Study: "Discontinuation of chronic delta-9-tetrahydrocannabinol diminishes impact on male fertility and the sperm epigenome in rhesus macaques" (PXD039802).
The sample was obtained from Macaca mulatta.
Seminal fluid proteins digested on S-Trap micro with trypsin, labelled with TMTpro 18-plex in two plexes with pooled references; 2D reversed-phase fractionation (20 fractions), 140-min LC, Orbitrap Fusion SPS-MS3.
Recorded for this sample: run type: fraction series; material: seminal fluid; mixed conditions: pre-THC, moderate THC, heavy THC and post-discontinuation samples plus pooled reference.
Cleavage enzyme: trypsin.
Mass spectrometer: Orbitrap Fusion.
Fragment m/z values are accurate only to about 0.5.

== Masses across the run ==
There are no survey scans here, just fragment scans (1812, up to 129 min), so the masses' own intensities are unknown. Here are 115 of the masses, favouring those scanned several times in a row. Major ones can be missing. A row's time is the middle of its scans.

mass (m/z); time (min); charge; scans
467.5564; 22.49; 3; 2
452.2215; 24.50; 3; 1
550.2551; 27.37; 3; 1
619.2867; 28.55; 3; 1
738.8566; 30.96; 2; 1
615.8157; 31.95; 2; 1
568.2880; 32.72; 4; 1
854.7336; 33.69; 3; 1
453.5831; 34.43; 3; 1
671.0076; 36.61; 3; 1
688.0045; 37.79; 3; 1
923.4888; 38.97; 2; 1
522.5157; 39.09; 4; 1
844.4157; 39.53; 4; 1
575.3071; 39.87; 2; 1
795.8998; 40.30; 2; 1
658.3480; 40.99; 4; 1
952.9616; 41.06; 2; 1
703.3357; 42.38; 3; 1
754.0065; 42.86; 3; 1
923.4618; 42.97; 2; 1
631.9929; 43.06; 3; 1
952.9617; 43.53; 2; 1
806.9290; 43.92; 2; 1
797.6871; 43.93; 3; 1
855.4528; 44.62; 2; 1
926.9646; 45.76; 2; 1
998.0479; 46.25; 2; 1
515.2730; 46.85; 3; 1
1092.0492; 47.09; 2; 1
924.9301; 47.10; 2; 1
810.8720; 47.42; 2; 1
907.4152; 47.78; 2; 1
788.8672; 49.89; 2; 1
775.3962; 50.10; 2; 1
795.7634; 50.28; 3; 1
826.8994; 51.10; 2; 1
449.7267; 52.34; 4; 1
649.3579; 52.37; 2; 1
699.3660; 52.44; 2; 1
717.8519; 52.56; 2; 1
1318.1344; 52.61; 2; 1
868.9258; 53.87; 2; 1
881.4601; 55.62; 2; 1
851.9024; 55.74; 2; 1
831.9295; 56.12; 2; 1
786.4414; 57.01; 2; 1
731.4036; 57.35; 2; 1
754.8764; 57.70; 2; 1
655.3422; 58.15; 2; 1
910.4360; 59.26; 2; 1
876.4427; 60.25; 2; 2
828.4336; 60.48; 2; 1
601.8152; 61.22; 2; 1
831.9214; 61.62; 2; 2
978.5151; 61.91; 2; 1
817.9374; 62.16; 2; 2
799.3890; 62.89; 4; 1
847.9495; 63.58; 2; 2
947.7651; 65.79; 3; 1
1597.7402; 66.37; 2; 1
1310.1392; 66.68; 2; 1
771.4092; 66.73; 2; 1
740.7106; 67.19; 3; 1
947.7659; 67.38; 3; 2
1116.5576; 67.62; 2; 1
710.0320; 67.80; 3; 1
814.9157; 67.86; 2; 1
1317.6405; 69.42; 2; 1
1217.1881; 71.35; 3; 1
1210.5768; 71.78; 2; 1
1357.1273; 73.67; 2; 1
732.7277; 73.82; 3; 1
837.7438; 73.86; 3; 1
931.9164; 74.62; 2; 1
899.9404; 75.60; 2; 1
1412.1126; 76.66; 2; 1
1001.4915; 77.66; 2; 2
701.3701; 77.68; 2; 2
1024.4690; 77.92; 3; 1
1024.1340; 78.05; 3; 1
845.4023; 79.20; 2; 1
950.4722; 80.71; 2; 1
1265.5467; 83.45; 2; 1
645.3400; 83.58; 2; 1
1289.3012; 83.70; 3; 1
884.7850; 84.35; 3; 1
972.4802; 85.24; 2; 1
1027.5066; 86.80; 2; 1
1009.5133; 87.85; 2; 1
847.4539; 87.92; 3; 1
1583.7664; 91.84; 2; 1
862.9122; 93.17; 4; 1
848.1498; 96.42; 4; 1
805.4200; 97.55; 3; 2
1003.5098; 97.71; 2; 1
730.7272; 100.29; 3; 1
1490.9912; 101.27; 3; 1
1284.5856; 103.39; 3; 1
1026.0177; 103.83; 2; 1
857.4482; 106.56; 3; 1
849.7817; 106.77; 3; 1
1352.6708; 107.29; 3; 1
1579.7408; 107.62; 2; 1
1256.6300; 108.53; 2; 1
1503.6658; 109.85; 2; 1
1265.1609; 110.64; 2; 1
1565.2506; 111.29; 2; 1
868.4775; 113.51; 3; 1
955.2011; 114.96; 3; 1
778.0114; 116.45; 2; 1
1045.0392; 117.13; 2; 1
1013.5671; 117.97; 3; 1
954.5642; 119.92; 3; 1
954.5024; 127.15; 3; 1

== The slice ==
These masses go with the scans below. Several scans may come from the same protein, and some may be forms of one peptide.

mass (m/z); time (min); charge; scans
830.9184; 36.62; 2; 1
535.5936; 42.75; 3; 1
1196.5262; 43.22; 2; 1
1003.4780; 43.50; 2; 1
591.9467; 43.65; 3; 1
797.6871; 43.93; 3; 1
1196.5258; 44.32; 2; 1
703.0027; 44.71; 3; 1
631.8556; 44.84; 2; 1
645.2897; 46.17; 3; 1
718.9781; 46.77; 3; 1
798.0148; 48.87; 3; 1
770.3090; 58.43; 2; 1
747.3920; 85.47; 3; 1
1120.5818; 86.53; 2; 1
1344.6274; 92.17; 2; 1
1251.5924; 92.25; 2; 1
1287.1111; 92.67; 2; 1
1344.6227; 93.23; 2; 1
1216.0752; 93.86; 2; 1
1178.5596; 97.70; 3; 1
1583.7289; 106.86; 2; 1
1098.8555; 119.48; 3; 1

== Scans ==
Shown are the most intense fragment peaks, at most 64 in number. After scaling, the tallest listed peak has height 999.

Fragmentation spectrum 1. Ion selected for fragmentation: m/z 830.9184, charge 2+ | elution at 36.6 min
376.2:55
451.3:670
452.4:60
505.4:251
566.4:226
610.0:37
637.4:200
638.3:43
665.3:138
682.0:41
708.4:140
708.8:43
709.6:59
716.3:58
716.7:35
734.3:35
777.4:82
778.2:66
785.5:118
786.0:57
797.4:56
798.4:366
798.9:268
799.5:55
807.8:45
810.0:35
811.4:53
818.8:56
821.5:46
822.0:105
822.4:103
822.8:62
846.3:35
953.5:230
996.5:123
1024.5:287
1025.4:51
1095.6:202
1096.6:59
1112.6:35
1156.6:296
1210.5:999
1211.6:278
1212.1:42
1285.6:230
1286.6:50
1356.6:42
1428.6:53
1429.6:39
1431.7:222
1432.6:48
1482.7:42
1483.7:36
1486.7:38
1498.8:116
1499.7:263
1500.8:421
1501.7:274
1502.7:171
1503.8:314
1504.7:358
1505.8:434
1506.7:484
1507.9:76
Match: (+304.21)-AEC(+57.02)C(+57.02)QAADK(+304.21) - 0.99
Peak assignments:
376.2 → b1
451.3 → y1
452.4 → y1 isotope
505.4 → b2
566.4 → y2
637.4 → y3
638.3 → y3 isotope
665.3 → b3
708.4 → y4
797.4 → a4
822.0 → precursor-H2O 2+
953.5 → b5
996.5 → y6
1024.5 → b6
1025.4 → b6 isotope
1095.6 → b7
1096.6 → b7 isotope
1156.6 → y7
1210.5 → b8
1211.6 → b8 isotope
1285.6 → y8
1286.6 → y8 isotope

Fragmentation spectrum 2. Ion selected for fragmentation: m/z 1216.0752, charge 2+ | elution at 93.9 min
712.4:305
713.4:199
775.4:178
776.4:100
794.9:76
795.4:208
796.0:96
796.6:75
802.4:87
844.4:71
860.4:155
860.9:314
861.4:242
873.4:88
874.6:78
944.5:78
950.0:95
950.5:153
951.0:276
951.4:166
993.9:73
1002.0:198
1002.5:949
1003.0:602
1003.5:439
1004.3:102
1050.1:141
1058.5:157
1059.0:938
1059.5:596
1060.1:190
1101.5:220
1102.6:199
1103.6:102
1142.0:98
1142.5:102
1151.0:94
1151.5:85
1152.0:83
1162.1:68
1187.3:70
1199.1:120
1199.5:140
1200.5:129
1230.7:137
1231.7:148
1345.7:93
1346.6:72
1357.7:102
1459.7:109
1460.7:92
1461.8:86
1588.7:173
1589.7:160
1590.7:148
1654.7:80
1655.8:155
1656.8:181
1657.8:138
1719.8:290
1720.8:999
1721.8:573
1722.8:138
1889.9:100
Match: (+304.21)-SHC(+57.02)LAEVENDEMPADLPSL - 0.50; alternatively (+304.21)-SHC(+57.02)IAEVENDEMPADLPSL - 0.50
Peak assignments, assuming the first:
712.4 → y7
794.9 → b11 2+
802.4 → b4
860.4 → b12 2+
873.4 → b5
944.5 → b14 2+
1002.0 → b15 2+
1002.5 → b6
1058.5 → b16 2+
1101.5 → b7
1230.7 → b8
1459.7 → b10
1460.7 → b10 isotope
1588.7 → b11
1589.7 → b11 isotope
1719.8 → b12

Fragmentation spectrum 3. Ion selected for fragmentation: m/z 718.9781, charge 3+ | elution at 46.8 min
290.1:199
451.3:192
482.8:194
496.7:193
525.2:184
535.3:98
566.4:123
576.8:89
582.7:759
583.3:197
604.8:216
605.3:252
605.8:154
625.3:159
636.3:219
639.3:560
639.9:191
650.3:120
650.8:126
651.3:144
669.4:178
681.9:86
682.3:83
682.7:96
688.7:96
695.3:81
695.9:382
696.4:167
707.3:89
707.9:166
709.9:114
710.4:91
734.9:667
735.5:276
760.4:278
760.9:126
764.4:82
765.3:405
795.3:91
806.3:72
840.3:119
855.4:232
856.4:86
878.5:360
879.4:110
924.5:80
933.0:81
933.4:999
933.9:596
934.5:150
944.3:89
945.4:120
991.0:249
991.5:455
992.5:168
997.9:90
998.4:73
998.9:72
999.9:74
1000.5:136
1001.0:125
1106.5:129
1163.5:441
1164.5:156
Match: (+304.21)-TEC(+57.02)C(+57.02)HGDLLEC(+57.02)ADDR - 0.99
Peak assignments:
290.1 → y2
496.7 → b5 2+ or y8 2+
525.2 → b6 2+
535.3 → b2
582.7 → b7 2+ or y10 2+
636.3 → y5
639.3 → b8 2+
650.8 → y11 2+
695.3 → b3
695.9 → b9 2+
760.4 → b10 2+
765.3 → y6
840.3 → b11 2+
855.4 → b4
856.4 → b4 isotope
878.5 → y7
879.4 → y7 isotope
924.5 → b13-H2O 2+
933.4 → b13 2+
991.0 → b14 2+
1106.5 → y9
1163.5 → y10

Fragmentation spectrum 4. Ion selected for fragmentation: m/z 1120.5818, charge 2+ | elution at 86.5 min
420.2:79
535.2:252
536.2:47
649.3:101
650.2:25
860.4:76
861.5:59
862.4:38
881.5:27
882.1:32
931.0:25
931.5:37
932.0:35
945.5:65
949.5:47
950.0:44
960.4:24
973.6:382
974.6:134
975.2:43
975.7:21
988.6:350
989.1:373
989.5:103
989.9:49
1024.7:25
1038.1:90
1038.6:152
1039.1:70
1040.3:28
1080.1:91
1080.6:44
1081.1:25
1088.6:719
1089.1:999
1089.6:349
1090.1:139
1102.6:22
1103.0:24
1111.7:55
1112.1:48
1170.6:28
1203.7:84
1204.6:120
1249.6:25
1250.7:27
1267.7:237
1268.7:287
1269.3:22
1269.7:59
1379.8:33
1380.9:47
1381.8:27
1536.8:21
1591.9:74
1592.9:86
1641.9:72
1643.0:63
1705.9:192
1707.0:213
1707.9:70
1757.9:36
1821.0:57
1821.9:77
Match: (+304.21)-DDNPNLPPLVRPEVDVM(+15.99) - 0.99
Peak assignments:
420.2 → b1
535.2 → b2
536.2 → b2 isotope
649.3 → b3
650.2 → b3 isotope
860.4 → b5
945.5 → a6
960.4 → y8
973.6 → b6
974.6 → b6 isotope
988.6 → b15 2+
1038.1 → b16 2+
1111.7 → precursor-H2O 2+
1170.6 → y10
1249.6 → y11-H2O
1250.7 → y11-NH3
1267.7 → y11
1379.8 → b10
1380.9 → y12
1381.8 → y12 isotope
1591.9 → y14
1592.9 → y14 isotope
1705.9 → y15
1707.0 → y15 isotope
1821.0 → y16
1821.9 → y16 isotope

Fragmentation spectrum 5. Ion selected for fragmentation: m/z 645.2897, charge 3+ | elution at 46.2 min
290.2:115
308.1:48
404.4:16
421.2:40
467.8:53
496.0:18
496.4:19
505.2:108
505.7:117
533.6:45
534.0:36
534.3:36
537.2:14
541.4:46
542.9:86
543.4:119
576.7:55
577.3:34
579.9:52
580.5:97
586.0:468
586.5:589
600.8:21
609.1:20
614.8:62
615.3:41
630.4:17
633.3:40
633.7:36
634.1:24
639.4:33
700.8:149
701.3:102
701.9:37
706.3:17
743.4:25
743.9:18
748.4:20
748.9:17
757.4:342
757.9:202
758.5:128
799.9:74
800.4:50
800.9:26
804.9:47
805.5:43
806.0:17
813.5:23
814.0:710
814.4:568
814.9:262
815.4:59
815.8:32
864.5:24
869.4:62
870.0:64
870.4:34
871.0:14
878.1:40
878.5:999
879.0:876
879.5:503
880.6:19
Match: (+304.21)-VHTEC(+57.02)C(+57.02)HGDLLEC(+57.02) - 0.99
Peak assignments:
290.2 → y2-H2O
308.1 → y2
421.2 → y3
505.2 → b10 3+ or y12-H2O 3+
534.3 → y4
541.4 → b2
543.4 → b11 3+
586.0 → b12 3+
614.8 → b7 2+
700.8 → b9 2+
706.3 → y6
757.4 → b10 2+
814.0 → b11 2+
878.5 → b12 2+

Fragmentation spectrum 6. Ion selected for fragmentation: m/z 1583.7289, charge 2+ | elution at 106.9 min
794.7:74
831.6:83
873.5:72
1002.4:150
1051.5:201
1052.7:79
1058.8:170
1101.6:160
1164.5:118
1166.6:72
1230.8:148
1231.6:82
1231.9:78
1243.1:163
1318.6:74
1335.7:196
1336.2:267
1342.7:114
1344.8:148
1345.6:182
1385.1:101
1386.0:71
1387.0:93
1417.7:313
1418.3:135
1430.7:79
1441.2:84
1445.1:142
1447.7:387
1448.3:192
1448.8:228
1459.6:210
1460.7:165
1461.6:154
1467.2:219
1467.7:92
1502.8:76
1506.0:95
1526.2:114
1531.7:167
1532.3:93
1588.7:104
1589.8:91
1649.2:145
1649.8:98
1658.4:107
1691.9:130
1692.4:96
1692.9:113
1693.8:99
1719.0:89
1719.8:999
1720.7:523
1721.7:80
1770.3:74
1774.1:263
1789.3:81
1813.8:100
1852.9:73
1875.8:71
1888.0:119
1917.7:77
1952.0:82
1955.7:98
Match: (+304.21)-SHC(+57.02)LAEVENDEMPADLPSLAADYVES - 0.99
Peak assignments:
873.5 → b5
1002.4 → b6
1051.5 → y10
1101.6 → b7
1164.5 → y11
1230.8 → b8
1344.8 → b9
1430.7 → y14-NH3
1447.7 → y14
1459.6 → b10
1460.7 → b10 isotope
1588.7 → b11
1589.8 → b11 isotope
1691.9 → a12
1719.8 → b12
1720.7 → b12 isotope
1888.0 → b14

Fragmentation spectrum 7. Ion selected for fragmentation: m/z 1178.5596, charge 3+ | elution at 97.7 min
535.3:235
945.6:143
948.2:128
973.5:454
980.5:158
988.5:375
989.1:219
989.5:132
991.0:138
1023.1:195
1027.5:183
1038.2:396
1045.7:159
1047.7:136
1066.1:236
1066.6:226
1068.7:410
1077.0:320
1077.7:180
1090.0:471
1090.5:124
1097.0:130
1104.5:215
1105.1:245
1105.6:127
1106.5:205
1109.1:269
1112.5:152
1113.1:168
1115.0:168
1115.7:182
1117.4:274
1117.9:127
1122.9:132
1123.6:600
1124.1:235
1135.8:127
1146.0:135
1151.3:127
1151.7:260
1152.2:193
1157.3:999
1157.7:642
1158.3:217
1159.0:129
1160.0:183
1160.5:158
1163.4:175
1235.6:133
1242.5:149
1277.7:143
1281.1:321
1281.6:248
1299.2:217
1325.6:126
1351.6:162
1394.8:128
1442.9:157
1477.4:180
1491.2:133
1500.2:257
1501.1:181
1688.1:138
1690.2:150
Relative to scan 4, the neutral mass is about 1293.51 Da heavier. The peaks in common include scan 4's b2, b6, b15 2+ and b16 2+.
Match: (+304.21)-DDNPNLPPLVRPEVDVM(+15.99)C(+57.02)TAFHDNEATF - 0.90
Peak assignments:
535.3 → b2
973.5 → b6
980.5 → y8
988.5 → b15 2+
1038.2 → b16 2+
1066.6 → b25 3+
1090.0 → b26 3+
1123.6 → b27 3+
1242.5 → b19 2+
1277.7 → b20 2+
1281.1 → y22 2+
1351.6 → b21 2+
1394.8 → y24 2+
1477.4 → b23 2+
1500.2 → y26 2+

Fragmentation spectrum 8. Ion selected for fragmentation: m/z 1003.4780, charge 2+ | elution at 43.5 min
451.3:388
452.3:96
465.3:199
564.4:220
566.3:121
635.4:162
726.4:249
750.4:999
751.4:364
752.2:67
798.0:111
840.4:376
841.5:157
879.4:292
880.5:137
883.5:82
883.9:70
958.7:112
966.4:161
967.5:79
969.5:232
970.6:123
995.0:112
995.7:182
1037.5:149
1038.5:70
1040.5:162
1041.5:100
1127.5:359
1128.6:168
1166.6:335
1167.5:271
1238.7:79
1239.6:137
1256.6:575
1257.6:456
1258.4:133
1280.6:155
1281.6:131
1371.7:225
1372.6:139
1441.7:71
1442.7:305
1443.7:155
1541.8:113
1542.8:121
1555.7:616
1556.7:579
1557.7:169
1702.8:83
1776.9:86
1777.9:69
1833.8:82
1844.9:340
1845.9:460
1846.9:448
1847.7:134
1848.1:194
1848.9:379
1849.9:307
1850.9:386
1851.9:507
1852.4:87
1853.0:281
Match: (+304.21)-C(+57.02)VADESAENC(+57.02)DK(+304.21) - 0.99
Peak assignments:
451.3 → y1
452.3 → y1 isotope
465.3 → b1
564.4 → b2
566.3 → y2
635.4 → b3
726.4 → y3
750.4 → b4
751.4 → b4 isotope
840.4 → y4
841.5 → y4 isotope
879.4 → b5
880.5 → b5 isotope
966.4 → b6
967.5 → b6 isotope
969.5 → y5
970.6 → y5 isotope
1037.5 → b7
1038.5 → b7 isotope
1040.5 → y6
1041.5 → y6 isotope
1127.5 → y7
1128.6 → y7 isotope
1166.6 → b8
1167.5 → b8 isotope
1238.7 → y8-H2O
1239.6 → y8-NH3
1256.6 → y8
1257.6 → y8 isotope
1280.6 → b9
1281.6 → b9 isotope
1371.7 → y9
1372.6 → y9 isotope
1442.7 → y10
1443.7 → y10 isotope
1541.8 → y11
1542.8 → y11 isotope
1555.7 → b11
1556.7 → b11 isotope

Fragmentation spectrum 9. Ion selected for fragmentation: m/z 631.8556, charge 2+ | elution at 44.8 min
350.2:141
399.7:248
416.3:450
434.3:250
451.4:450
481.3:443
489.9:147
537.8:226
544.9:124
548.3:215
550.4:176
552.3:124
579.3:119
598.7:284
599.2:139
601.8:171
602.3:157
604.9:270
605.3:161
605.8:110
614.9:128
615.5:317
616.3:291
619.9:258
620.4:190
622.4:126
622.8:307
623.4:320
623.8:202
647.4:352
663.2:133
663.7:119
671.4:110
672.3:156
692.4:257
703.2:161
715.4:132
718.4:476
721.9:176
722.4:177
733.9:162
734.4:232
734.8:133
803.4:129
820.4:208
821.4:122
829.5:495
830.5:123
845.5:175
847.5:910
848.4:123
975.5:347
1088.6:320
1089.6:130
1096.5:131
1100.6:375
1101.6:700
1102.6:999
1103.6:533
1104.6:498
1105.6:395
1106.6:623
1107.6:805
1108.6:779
Match: (+304.21)-ENVAEQLR - 0.99
Peak assignments:
416.3 → y3
434.3 → b1
548.3 → b2
622.8 → precursor-H2O 2+
647.4 → b3
715.4 → y6
718.4 → b4
829.5 → y7
847.5 → b5
848.4 → b5 isotope
975.5 → b6
1088.6 → b7
1089.6 → b7 isotope

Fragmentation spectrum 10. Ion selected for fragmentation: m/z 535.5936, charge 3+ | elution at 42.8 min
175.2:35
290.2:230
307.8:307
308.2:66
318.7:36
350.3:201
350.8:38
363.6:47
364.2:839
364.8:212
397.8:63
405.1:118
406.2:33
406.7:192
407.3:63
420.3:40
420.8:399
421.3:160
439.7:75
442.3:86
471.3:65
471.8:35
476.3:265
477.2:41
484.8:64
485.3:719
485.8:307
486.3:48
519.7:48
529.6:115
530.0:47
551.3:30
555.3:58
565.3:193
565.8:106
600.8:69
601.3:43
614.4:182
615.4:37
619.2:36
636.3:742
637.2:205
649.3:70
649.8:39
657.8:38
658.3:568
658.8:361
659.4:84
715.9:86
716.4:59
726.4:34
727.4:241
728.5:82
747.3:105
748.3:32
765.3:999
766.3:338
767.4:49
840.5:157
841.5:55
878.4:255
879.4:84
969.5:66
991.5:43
Compared with scan 3, the neutral mass is about 550.15 Da lighter. Shared peaks include that scan's y2, y5, y6 and y7. Moved by the same mass, divided by the ion's charge: that scan's b8 2+ to 364.2 (b4 2+ here), b9 2+ to 420.8 (b5 2+ here), b10 2+ to 485.3 (b6 2+ here), b11 2+ to 565.3 (b7 2+ here), b13 2+ to 658.3 (b9 2+ here).
Match: (+304.21)-HGDLLEC(+57.02)ADDR - 0.99
Peak assignments:
175.2 → y1
290.2 → y2
307.8 → b3 2+
318.7 → y5 2+
364.2 → b4 2+
405.1 → y3
406.2 → y3 isotope
420.8 → b5 2+
439.7 → y7 2+
442.3 → b1
471.3 → a2
476.3 → y4
477.2 → y4 isotope
485.3 → b6 2+
529.6 → precursor-H2O 3+
565.3 → b7 2+
600.8 → b8 2+
614.4 → b3
615.4 → b3 isotope
619.2 → y5-NH3
636.3 → y5
637.2 → y5 isotope
649.3 → b9-H2O 2+
658.3 → b9 2+
715.9 → b10 2+
727.4 → b4
728.5 → b4 isotope
747.3 → y6-H2O
765.3 → y6
766.3 → y6 isotope
840.5 → b5
841.5 → b5 isotope
878.4 → y7
879.4 → y7 isotope
969.5 → b6
991.5 → y8

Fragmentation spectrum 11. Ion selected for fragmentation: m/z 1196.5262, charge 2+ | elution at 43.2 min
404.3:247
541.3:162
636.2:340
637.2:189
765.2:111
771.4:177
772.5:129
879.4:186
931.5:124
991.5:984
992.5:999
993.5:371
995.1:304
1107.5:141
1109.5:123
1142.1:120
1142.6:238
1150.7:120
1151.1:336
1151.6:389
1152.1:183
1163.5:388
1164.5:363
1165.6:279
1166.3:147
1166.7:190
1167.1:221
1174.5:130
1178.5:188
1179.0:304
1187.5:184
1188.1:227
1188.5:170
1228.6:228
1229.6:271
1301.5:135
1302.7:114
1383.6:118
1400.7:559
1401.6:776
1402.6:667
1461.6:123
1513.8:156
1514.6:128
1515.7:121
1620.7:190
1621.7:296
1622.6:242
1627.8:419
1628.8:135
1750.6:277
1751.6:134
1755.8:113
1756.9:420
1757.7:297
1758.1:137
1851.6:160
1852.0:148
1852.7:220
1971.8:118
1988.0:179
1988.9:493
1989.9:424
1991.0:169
Match: (+304.21)-VHTEC(+57.02)C(+57.02)HGDLLEC(+57.02)ADDR as its M+1 isotope - 0.99
Peak assignments:
404.3 → b1
541.3 → b2
636.2 → y5
637.2 → y5 isotope
765.2 → y6
771.4 → b4
931.5 → b5
991.5 → y8
1163.5 → y10
1228.6 → b7
1400.7 → b9
1513.8 → b10
1514.6 → b10 isotope
1620.7 → y13
1755.8 → b12

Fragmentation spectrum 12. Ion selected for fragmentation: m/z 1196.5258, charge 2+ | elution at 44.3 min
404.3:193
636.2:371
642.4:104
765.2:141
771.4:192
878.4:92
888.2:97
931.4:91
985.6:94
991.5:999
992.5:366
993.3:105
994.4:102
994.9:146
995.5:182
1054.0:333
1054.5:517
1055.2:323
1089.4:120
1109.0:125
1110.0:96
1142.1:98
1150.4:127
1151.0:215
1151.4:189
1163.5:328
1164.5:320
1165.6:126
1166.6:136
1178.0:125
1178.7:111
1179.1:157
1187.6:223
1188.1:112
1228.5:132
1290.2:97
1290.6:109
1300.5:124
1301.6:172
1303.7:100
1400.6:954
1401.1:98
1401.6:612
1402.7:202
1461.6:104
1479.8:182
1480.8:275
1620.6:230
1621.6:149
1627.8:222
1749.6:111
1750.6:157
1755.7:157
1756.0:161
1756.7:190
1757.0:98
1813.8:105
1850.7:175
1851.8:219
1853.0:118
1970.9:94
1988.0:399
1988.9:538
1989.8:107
Match: (+304.21)-VHTEC(+57.02)C(+57.02)HGDLLEC(+57.02)ADDR as its M+1 isotope - 0.99
Peak assignments:
404.3 → b1
636.2 → y5
642.4 → b3
765.2 → y6
771.4 → b4
878.4 → y7
931.4 → b5
991.5 → y8
992.5 → y8 isotope
1089.4 → y9-NH3
1109.0 → b16 2+
1163.5 → y10
1228.5 → b7
1300.5 → y11
1400.6 → b9
1620.6 → y13
1621.6 → y13 isotope
1749.6 → y14
1756.0 → b12
1850.7 → y15
1851.8 → y15 isotope
1988.0 → y16
1988.9 → y16 isotope

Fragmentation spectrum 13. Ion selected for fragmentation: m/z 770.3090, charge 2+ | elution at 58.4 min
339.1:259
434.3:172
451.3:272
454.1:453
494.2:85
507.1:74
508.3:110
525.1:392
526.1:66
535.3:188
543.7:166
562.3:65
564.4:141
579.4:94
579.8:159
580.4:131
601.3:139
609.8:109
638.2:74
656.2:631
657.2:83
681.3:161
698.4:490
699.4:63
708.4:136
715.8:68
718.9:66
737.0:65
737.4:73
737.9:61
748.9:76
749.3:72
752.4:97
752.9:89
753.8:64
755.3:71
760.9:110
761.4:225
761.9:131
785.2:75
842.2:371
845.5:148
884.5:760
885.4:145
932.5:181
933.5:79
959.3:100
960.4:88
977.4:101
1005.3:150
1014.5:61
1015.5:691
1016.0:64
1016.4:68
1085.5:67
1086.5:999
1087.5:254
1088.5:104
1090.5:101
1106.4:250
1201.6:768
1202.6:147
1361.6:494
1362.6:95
Match: (+304.21)-ETYGEMADC(+57.02)C(+57.02) - 0.99
Peak assignments:
339.1 → y2
434.3 → b1
454.1 → y3
507.1 → y4-H2O
525.1 → y4
526.1 → y4 isotope
535.3 → b2
638.2 → y5-H2O
656.2 → y5
657.2 → y5 isotope
698.4 → b3
699.4 → b3 isotope
737.4 → b4-H2O
755.3 → b4
761.4 → precursor-H2O 2+
785.2 → y6
842.2 → y7
884.5 → b5
885.4 → b5 isotope
1005.3 → y8
1015.5 → b6
1086.5 → b7
1087.5 → b7 isotope
1106.4 → y9
1201.6 → b8
1202.6 → b8 isotope
1361.6 → b9
1362.6 → b9 isotope

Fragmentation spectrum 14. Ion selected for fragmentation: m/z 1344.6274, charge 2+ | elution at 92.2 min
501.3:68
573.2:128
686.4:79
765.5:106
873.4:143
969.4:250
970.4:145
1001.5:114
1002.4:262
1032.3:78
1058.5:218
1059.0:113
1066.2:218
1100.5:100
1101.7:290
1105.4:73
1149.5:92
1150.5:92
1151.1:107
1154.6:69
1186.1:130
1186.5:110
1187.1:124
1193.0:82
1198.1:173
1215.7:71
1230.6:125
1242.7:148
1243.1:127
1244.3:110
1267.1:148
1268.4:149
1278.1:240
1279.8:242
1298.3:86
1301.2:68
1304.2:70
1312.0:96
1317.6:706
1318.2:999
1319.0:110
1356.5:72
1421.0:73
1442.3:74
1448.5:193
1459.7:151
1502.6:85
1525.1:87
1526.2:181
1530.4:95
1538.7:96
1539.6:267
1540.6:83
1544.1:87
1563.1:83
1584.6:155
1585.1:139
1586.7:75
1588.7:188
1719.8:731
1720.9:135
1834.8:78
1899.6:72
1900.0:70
Match: (+304.21)-SHC(+57.02)LAEVENDEMPADLPSLAAD - 0.50; alternatively (+304.21)-SHC(+57.02)IAEVENDEMPADLPSLAAD - 0.50
Peak assignments, assuming the first:
501.3 → a2
573.2 → y6
686.4 → y7
873.4 → b5
969.4 → y10
970.4 → y10 isotope
1002.4 → b6
1058.5 → b16 2+
1100.5 → y11
1101.7 → b7
1149.5 → y21 2+
1230.6 → b8
1242.7 → b20 2+
1278.1 → b21 2+
1459.7 → b10
1588.7 → b11
1719.8 → b12
1720.9 → b12 isotope

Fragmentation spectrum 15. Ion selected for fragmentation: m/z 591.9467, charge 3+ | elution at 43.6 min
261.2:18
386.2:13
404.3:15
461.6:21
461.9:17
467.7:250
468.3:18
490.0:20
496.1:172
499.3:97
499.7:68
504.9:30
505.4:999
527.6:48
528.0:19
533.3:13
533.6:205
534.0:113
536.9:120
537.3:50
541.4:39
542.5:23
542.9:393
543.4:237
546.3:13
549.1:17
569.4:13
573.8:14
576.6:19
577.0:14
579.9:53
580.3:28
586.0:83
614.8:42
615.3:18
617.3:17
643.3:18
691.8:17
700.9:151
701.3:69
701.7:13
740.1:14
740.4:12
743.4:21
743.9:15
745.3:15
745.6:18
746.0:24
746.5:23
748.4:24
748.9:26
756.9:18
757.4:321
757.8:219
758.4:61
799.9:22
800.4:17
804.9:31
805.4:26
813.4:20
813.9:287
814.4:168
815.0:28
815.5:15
Relative to scan 5, this peptide measures about 160.03 Da lighter. The peaks in common include scan 5's b2, b7 2+, b9 2+, b10 2+, b11 2+ and b11 3+.
Match: (+304.21)-VHTEC(+57.02)C(+57.02)HGDLLE - 0.99
Peak assignments:
467.7 → b9 3+
505.4 → b10 3+
541.4 → b2
542.9 → b11 3+
586.0 → precursor-H2O 3+
614.8 → b7 2+
700.9 → b9 2+
757.4 → b10 2+
813.9 → b11 2+

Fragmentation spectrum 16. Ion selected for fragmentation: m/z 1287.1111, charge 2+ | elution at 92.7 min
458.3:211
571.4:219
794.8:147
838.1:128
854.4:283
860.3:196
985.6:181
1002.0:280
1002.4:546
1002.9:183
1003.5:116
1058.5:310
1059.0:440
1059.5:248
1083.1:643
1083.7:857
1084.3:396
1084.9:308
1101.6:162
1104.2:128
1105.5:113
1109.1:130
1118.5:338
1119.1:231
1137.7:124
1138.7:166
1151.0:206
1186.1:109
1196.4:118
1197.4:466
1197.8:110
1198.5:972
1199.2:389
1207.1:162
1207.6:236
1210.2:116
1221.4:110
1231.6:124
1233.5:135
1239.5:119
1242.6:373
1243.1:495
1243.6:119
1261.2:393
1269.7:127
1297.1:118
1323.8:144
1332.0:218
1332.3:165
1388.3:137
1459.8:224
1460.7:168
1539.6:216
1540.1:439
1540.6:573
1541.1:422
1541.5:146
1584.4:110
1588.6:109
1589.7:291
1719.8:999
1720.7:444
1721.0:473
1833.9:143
Match: (+304.21)-SHC(+57.02)LAEVENDEMPADLPSLAA - 0.50; alternatively (+304.21)-SHC(+57.02)IAEVENDEMPADLPSLAA - 0.50
Peak assignments, assuming the first:
458.3 → y5
571.4 → y6
794.8 → b11 2+
854.4 → y9
985.6 → y10
1002.0 → b15 2+
1002.4 → b6
1058.5 → b16 2+
1101.6 → b7
1207.1 → b19 2+
1242.6 → b20 2+
1459.8 → b10
1460.7 → b10 isotope
1588.6 → b11
1719.8 → b12
1720.7 → b12 isotope

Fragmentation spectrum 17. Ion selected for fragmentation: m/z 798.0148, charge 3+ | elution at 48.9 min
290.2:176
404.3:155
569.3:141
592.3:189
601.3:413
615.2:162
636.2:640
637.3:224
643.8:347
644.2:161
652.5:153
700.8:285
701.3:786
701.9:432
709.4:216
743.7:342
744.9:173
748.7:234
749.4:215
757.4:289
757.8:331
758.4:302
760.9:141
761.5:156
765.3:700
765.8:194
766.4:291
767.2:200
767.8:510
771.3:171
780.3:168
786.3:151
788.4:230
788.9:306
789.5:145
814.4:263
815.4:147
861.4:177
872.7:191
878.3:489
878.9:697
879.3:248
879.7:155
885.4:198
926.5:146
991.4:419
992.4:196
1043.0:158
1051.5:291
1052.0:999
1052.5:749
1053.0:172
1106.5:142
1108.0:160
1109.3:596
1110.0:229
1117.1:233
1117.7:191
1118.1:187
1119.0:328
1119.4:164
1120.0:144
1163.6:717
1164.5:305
Match: not identified

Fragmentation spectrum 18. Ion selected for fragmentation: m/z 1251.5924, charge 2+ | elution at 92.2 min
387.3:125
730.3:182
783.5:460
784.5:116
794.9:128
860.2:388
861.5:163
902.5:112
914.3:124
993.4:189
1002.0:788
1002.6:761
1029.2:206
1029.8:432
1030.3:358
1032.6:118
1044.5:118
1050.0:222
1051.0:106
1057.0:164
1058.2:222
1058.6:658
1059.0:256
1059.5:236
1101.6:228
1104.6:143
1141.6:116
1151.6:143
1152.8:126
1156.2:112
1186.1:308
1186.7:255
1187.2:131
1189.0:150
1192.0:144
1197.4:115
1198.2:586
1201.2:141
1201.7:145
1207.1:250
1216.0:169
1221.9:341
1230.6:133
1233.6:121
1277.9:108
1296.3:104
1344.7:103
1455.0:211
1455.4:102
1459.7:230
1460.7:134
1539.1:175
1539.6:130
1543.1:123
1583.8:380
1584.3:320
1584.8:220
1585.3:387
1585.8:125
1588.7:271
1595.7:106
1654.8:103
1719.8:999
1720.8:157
Match: (+304.21)-SHC(+57.02)LAEVENDEMPADLPSLA - 0.50; alternatively (+304.21)-SHC(+57.02)IAEVENDEMPADLPSLA - 0.50
Peak assignments, assuming the first:
387.3 → y4
730.3 → b10 2+
783.5 → y8
794.9 → b11 2+
1002.0 → b15 2+
1002.6 → b6
1058.6 → b16 2+
1101.6 → b7
1207.1 → b19 2+
1230.6 → b8
1344.7 → b9
1459.7 → b10
1460.7 → b10 isotope
1588.7 → b11
1719.8 → b12
1720.8 → b12 isotope

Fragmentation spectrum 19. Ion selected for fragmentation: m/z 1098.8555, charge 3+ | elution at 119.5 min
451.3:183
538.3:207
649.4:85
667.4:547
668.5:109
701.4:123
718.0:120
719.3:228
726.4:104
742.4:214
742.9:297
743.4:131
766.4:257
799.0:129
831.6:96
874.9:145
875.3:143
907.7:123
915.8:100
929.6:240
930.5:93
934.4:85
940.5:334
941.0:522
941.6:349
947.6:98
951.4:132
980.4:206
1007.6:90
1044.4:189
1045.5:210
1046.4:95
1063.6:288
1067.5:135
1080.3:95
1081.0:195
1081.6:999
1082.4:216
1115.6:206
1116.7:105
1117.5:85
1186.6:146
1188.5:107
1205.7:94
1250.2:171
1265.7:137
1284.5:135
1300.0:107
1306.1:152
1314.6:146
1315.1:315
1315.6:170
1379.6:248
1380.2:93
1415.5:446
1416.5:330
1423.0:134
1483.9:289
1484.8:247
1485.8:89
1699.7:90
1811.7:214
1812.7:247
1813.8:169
Match: SHC(+57.02)LAEVENDEMPADLPSLAADYVESK(+304.21) - 0.99
Peak assignments:
451.3 → y1
538.3 → y2
649.4 → y3-H2O
667.4 → y3
668.5 → y3 isotope
742.4 → y11 2+
766.4 → y4
799.0 → y12 2+
929.6 → y5
930.5 → y5 isotope
941.0 → y15 2+
1044.4 → y6
1081.6 → b20-H2O 2+
1115.6 → y7
1116.7 → y7 isotope
1186.6 → y8
1284.5 → b11
1315.1 → b24 2+
1415.5 → b12
1416.5 → b12 isotope
1423.0 → b26 2+
1483.9 → y11
1484.8 → y11 isotope
1811.7 → b16
1812.7 → b16 isotope

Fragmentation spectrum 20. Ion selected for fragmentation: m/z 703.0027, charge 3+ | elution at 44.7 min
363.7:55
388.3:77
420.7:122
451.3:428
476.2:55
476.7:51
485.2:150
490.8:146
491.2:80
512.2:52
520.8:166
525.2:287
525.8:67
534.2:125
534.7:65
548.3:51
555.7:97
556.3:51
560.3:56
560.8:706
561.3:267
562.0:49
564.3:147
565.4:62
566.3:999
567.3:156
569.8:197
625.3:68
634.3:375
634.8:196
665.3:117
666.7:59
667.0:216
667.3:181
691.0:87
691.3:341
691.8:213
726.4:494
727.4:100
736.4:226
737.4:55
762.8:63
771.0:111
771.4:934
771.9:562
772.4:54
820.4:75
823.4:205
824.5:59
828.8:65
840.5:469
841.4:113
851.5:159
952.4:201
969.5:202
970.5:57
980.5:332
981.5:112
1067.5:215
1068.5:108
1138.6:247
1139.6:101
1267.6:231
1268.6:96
Against scan 8, the neutral mass is about 101.04 Da heavier. The peaks in common include scan 8's y1, y3, y4 and y5. Shifted by that mass: scan 8's b2 to 665.3 (b3 here), b3 to 736.4 (b4 here), b4 to 851.5 (b5 here), b5 to 980.5 (b6 here), b6 to 1067.5 (b7 here).
Match: (+304.21)-TC(+57.02)VADESAENC(+57.02)DK(+304.21) - 0.99
Peak assignments:
363.7 → y3 2+
420.7 → y4 2+
451.3 → y1
485.2 → y5 2+
490.8 → b6 2+
520.8 → y6 2+
525.2 → b7-H2O 2+
534.2 → b7 2+
560.8 → b8-H2O 2+
564.3 → y7 2+
566.3 → y2 or b2
569.8 → b8 2+
625.3 → b9-H2O 2+
634.3 → b9 2+
665.3 → b3
691.3 → b10 2+
726.4 → y3
727.4 → y3 isotope
736.4 → b4
737.4 → b4 isotope
771.4 → y11 2+ or b11 2+
823.4 → y4-NH3 or a5
828.8 → b12 2+
840.5 → y4
841.4 → y4 isotope
851.5 → b5
952.4 → y5-NH3
969.5 → y5
970.5 → y5 isotope
980.5 → b6
981.5 → b6 isotope
1067.5 → b7
1068.5 → b7 isotope
1138.6 → b8
1139.6 → b8 isotope
1267.6 → b9
1268.6 → b9 isotope

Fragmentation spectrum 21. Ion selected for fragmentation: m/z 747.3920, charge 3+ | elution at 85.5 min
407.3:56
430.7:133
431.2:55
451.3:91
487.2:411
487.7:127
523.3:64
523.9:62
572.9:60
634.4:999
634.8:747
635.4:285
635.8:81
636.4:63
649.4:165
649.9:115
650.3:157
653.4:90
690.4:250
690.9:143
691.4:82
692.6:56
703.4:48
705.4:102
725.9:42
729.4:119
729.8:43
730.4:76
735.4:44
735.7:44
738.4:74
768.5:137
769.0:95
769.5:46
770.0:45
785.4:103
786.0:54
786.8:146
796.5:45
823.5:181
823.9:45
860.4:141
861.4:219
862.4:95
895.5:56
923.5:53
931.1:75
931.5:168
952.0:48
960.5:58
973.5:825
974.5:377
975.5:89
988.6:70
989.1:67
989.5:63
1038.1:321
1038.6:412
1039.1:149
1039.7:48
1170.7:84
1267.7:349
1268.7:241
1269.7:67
Same neutral mass as scan 4, at another charge. The peaks in common include that scan's b3, b5, b6, b15 2+, b16 2+, y8, y10 and y11.
Match: (+304.21)-DDNPNLPPLVRPEVDVM(+15.99) - 0.99
Peak assignments:
487.2 → b6 2+
634.4 → y11 2+
649.4 → b3
690.4 → b10 2+
705.4 → y6
729.4 → b4-NH3
768.5 → b11 2+
796.5 → y14 2+
860.4 → b5
861.4 → y7
862.4 → y7 isotope
931.1 → b14 2+
960.5 → y8
973.5 → b6
974.5 → b6 isotope
988.6 → b15 2+
1038.1 → b16 2+
1170.7 → y10
1267.7 → y11
1268.7 → y11 isotope

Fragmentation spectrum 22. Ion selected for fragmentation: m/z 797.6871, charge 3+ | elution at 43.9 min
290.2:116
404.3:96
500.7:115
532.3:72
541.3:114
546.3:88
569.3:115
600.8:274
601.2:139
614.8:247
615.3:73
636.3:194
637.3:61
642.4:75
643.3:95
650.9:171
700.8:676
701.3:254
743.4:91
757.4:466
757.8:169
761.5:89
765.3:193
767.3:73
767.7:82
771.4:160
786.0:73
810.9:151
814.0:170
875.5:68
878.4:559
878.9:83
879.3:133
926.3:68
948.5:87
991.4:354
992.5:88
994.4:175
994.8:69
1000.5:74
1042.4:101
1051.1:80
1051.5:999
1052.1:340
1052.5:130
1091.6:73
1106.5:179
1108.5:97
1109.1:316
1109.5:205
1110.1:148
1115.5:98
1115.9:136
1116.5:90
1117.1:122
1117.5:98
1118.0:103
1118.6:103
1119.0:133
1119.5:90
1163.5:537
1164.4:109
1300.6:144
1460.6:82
Relative to scan 3, this peptide measures about 236.13 Da heavier. Recurring here: that scan's y2, y5, y6, y7, y9, y10 and y11 2+. Moved by the same mass, divided by the ion's charge: that scan's b2 to 771.4 (b4 here), b4 to 1091.6 (b6 here), b6 2+ to 643.3 (b8 2+ here), b8 2+ to 757.4 (b10 2+ here), b9 2+ to 814.0 (b11 2+ here).
Match: (+304.21)-VHTEC(+57.02)C(+57.02)HGDLLEC(+57.02)ADDR - 0.99
Peak assignments:
290.2 → y2
404.3 → b1
541.3 → b2
546.3 → b6 2+
614.8 → b7 2+
636.3 → y5
637.3 → y5 isotope
642.4 → b3
643.3 → b8 2+
650.9 → y11 2+
700.8 → b9 2+
757.4 → b10 2+
765.3 → y6
771.4 → b4
810.9 → y13 2+
814.0 → b11 2+
875.5 → y14 2+
878.4 → y7
878.9 → b12 2+
926.3 → y15 2+
991.4 → y8
992.5 → y8 isotope
994.8 → y16 2+
1042.4 → b15-H2O 2+
1051.5 → b15 2+
1091.6 → b6
1106.5 → y9
1109.1 → b16 2+
1163.5 → y10
1164.4 → y10 isotope
1300.6 → y11
1460.6 → y12

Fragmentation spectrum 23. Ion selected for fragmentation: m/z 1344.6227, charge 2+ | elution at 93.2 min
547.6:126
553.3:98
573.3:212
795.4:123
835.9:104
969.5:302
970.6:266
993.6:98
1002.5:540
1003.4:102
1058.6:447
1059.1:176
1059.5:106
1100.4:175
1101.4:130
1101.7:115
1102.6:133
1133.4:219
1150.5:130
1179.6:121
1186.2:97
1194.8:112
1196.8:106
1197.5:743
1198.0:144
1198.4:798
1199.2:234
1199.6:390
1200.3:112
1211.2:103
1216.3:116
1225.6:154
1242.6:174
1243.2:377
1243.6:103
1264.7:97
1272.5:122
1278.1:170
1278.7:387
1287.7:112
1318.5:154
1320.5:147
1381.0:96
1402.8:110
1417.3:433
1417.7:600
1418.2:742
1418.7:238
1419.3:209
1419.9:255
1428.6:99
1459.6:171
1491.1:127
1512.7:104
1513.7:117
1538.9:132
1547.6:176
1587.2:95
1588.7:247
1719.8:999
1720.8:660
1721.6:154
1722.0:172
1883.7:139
Match: (+304.21)-SHC(+57.02)LAEVENDEMPADLPSLAAD - 0.45; alternatively (+304.21)-SHC(+57.02)IAEVENDEMPADLPSLAAD - 0.45
Peak assignments, assuming the first:
573.3 → y6
969.5 → y10
1002.5 → b6
1003.4 → b6 isotope
1058.6 → b16 2+
1100.4 → y11
1101.4 → y11 isotope
1150.5 → b18 2+
1242.6 → b20 2+
1278.1 → b21 2+
1459.6 → b10
1588.7 → b11
1719.8 → b12
1720.8 → b12 isotope

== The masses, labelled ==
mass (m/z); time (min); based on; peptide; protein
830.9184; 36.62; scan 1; (+304.21)-AEC(+57.02)C(+57.02)QAADK(+304.21); ALB
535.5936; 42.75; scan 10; (+304.21)-HGDLLEC(+57.02)ADDR; ALB
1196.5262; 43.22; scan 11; (+304.21)-VHTEC(+57.02)C(+57.02)HGDLLEC(+57.02)ADDR as its M+1 isotope; ALB
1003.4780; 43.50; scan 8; (+304.21)-C(+57.02)VADESAENC(+57.02)DK(+304.21); ALB
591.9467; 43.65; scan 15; (+304.21)-VHTEC(+57.02)C(+57.02)HGDLLE; ALB
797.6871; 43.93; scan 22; (+304.21)-VHTEC(+57.02)C(+57.02)HGDLLEC(+57.02)ADDR; ALB
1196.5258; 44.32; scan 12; (+304.21)-VHTEC(+57.02)C(+57.02)HGDLLEC(+57.02)ADDR as its M+1 isotope; ALB
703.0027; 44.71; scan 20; (+304.21)-TC(+57.02)VADESAENC(+57.02)DK(+304.21); ALB
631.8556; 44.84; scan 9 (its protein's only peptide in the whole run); (+304.21)-ENVAEQLR; PTGR2 (rests on one peptide)
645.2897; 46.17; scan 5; (+304.21)-VHTEC(+57.02)C(+57.02)HGDLLEC(+57.02); ALB
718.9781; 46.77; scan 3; (+304.21)-TEC(+57.02)C(+57.02)HGDLLEC(+57.02)ADDR; ALB
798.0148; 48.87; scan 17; unlabelled; -
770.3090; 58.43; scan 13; (+304.21)-ETYGEMADC(+57.02)C(+57.02); ALB
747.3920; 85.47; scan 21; (+304.21)-DDNPNLPPLVRPEVDVM(+15.99); ALB
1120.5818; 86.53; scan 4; (+304.21)-DDNPNLPPLVRPEVDVM(+15.99); ALB
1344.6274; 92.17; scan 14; (+304.21)-SHC(+57.02)LAEVENDEMPADLPSLAAD (I or L uncertain); ALB
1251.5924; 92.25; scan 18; (+304.21)-SHC(+57.02)LAEVENDEMPADLPSLA (I or L uncertain); ALB
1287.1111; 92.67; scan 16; (+304.21)-SHC(+57.02)LAEVENDEMPADLPSLAA (I or L uncertain); ALB
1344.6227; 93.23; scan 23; (+304.21)-SHC(+57.02)LAEVENDEMPADLPSLAAD (I or L uncertain); ALB
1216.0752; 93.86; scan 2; (+304.21)-SHC(+57.02)LAEVENDEMPADLPSL (I or L uncertain); ALB
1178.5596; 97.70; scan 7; (+304.21)-DDNPNLPPLVRPEVDVM(+15.99)C(+57.02)TAFHDNEATF; ALB
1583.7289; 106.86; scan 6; (+304.21)-SHC(+57.02)LAEVENDEMPADLPSLAADYVES; ALB
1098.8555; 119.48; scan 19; SHC(+57.02)LAEVENDEMPADLPSLAADYVESK(+304.21); ALB

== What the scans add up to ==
- Scans 1, 2, 3, 4, 5, 6, 7, 8, 10, 11, 12, 13, 14, 15, 16, 18, 19, 20, 21, 22 and 23: 17 peptides of Albumin (ALB, Q28522). These scans cover residues 68-80, 98-107, 123-150, 182-190, 257-273 and 303-329 of its 600 residues.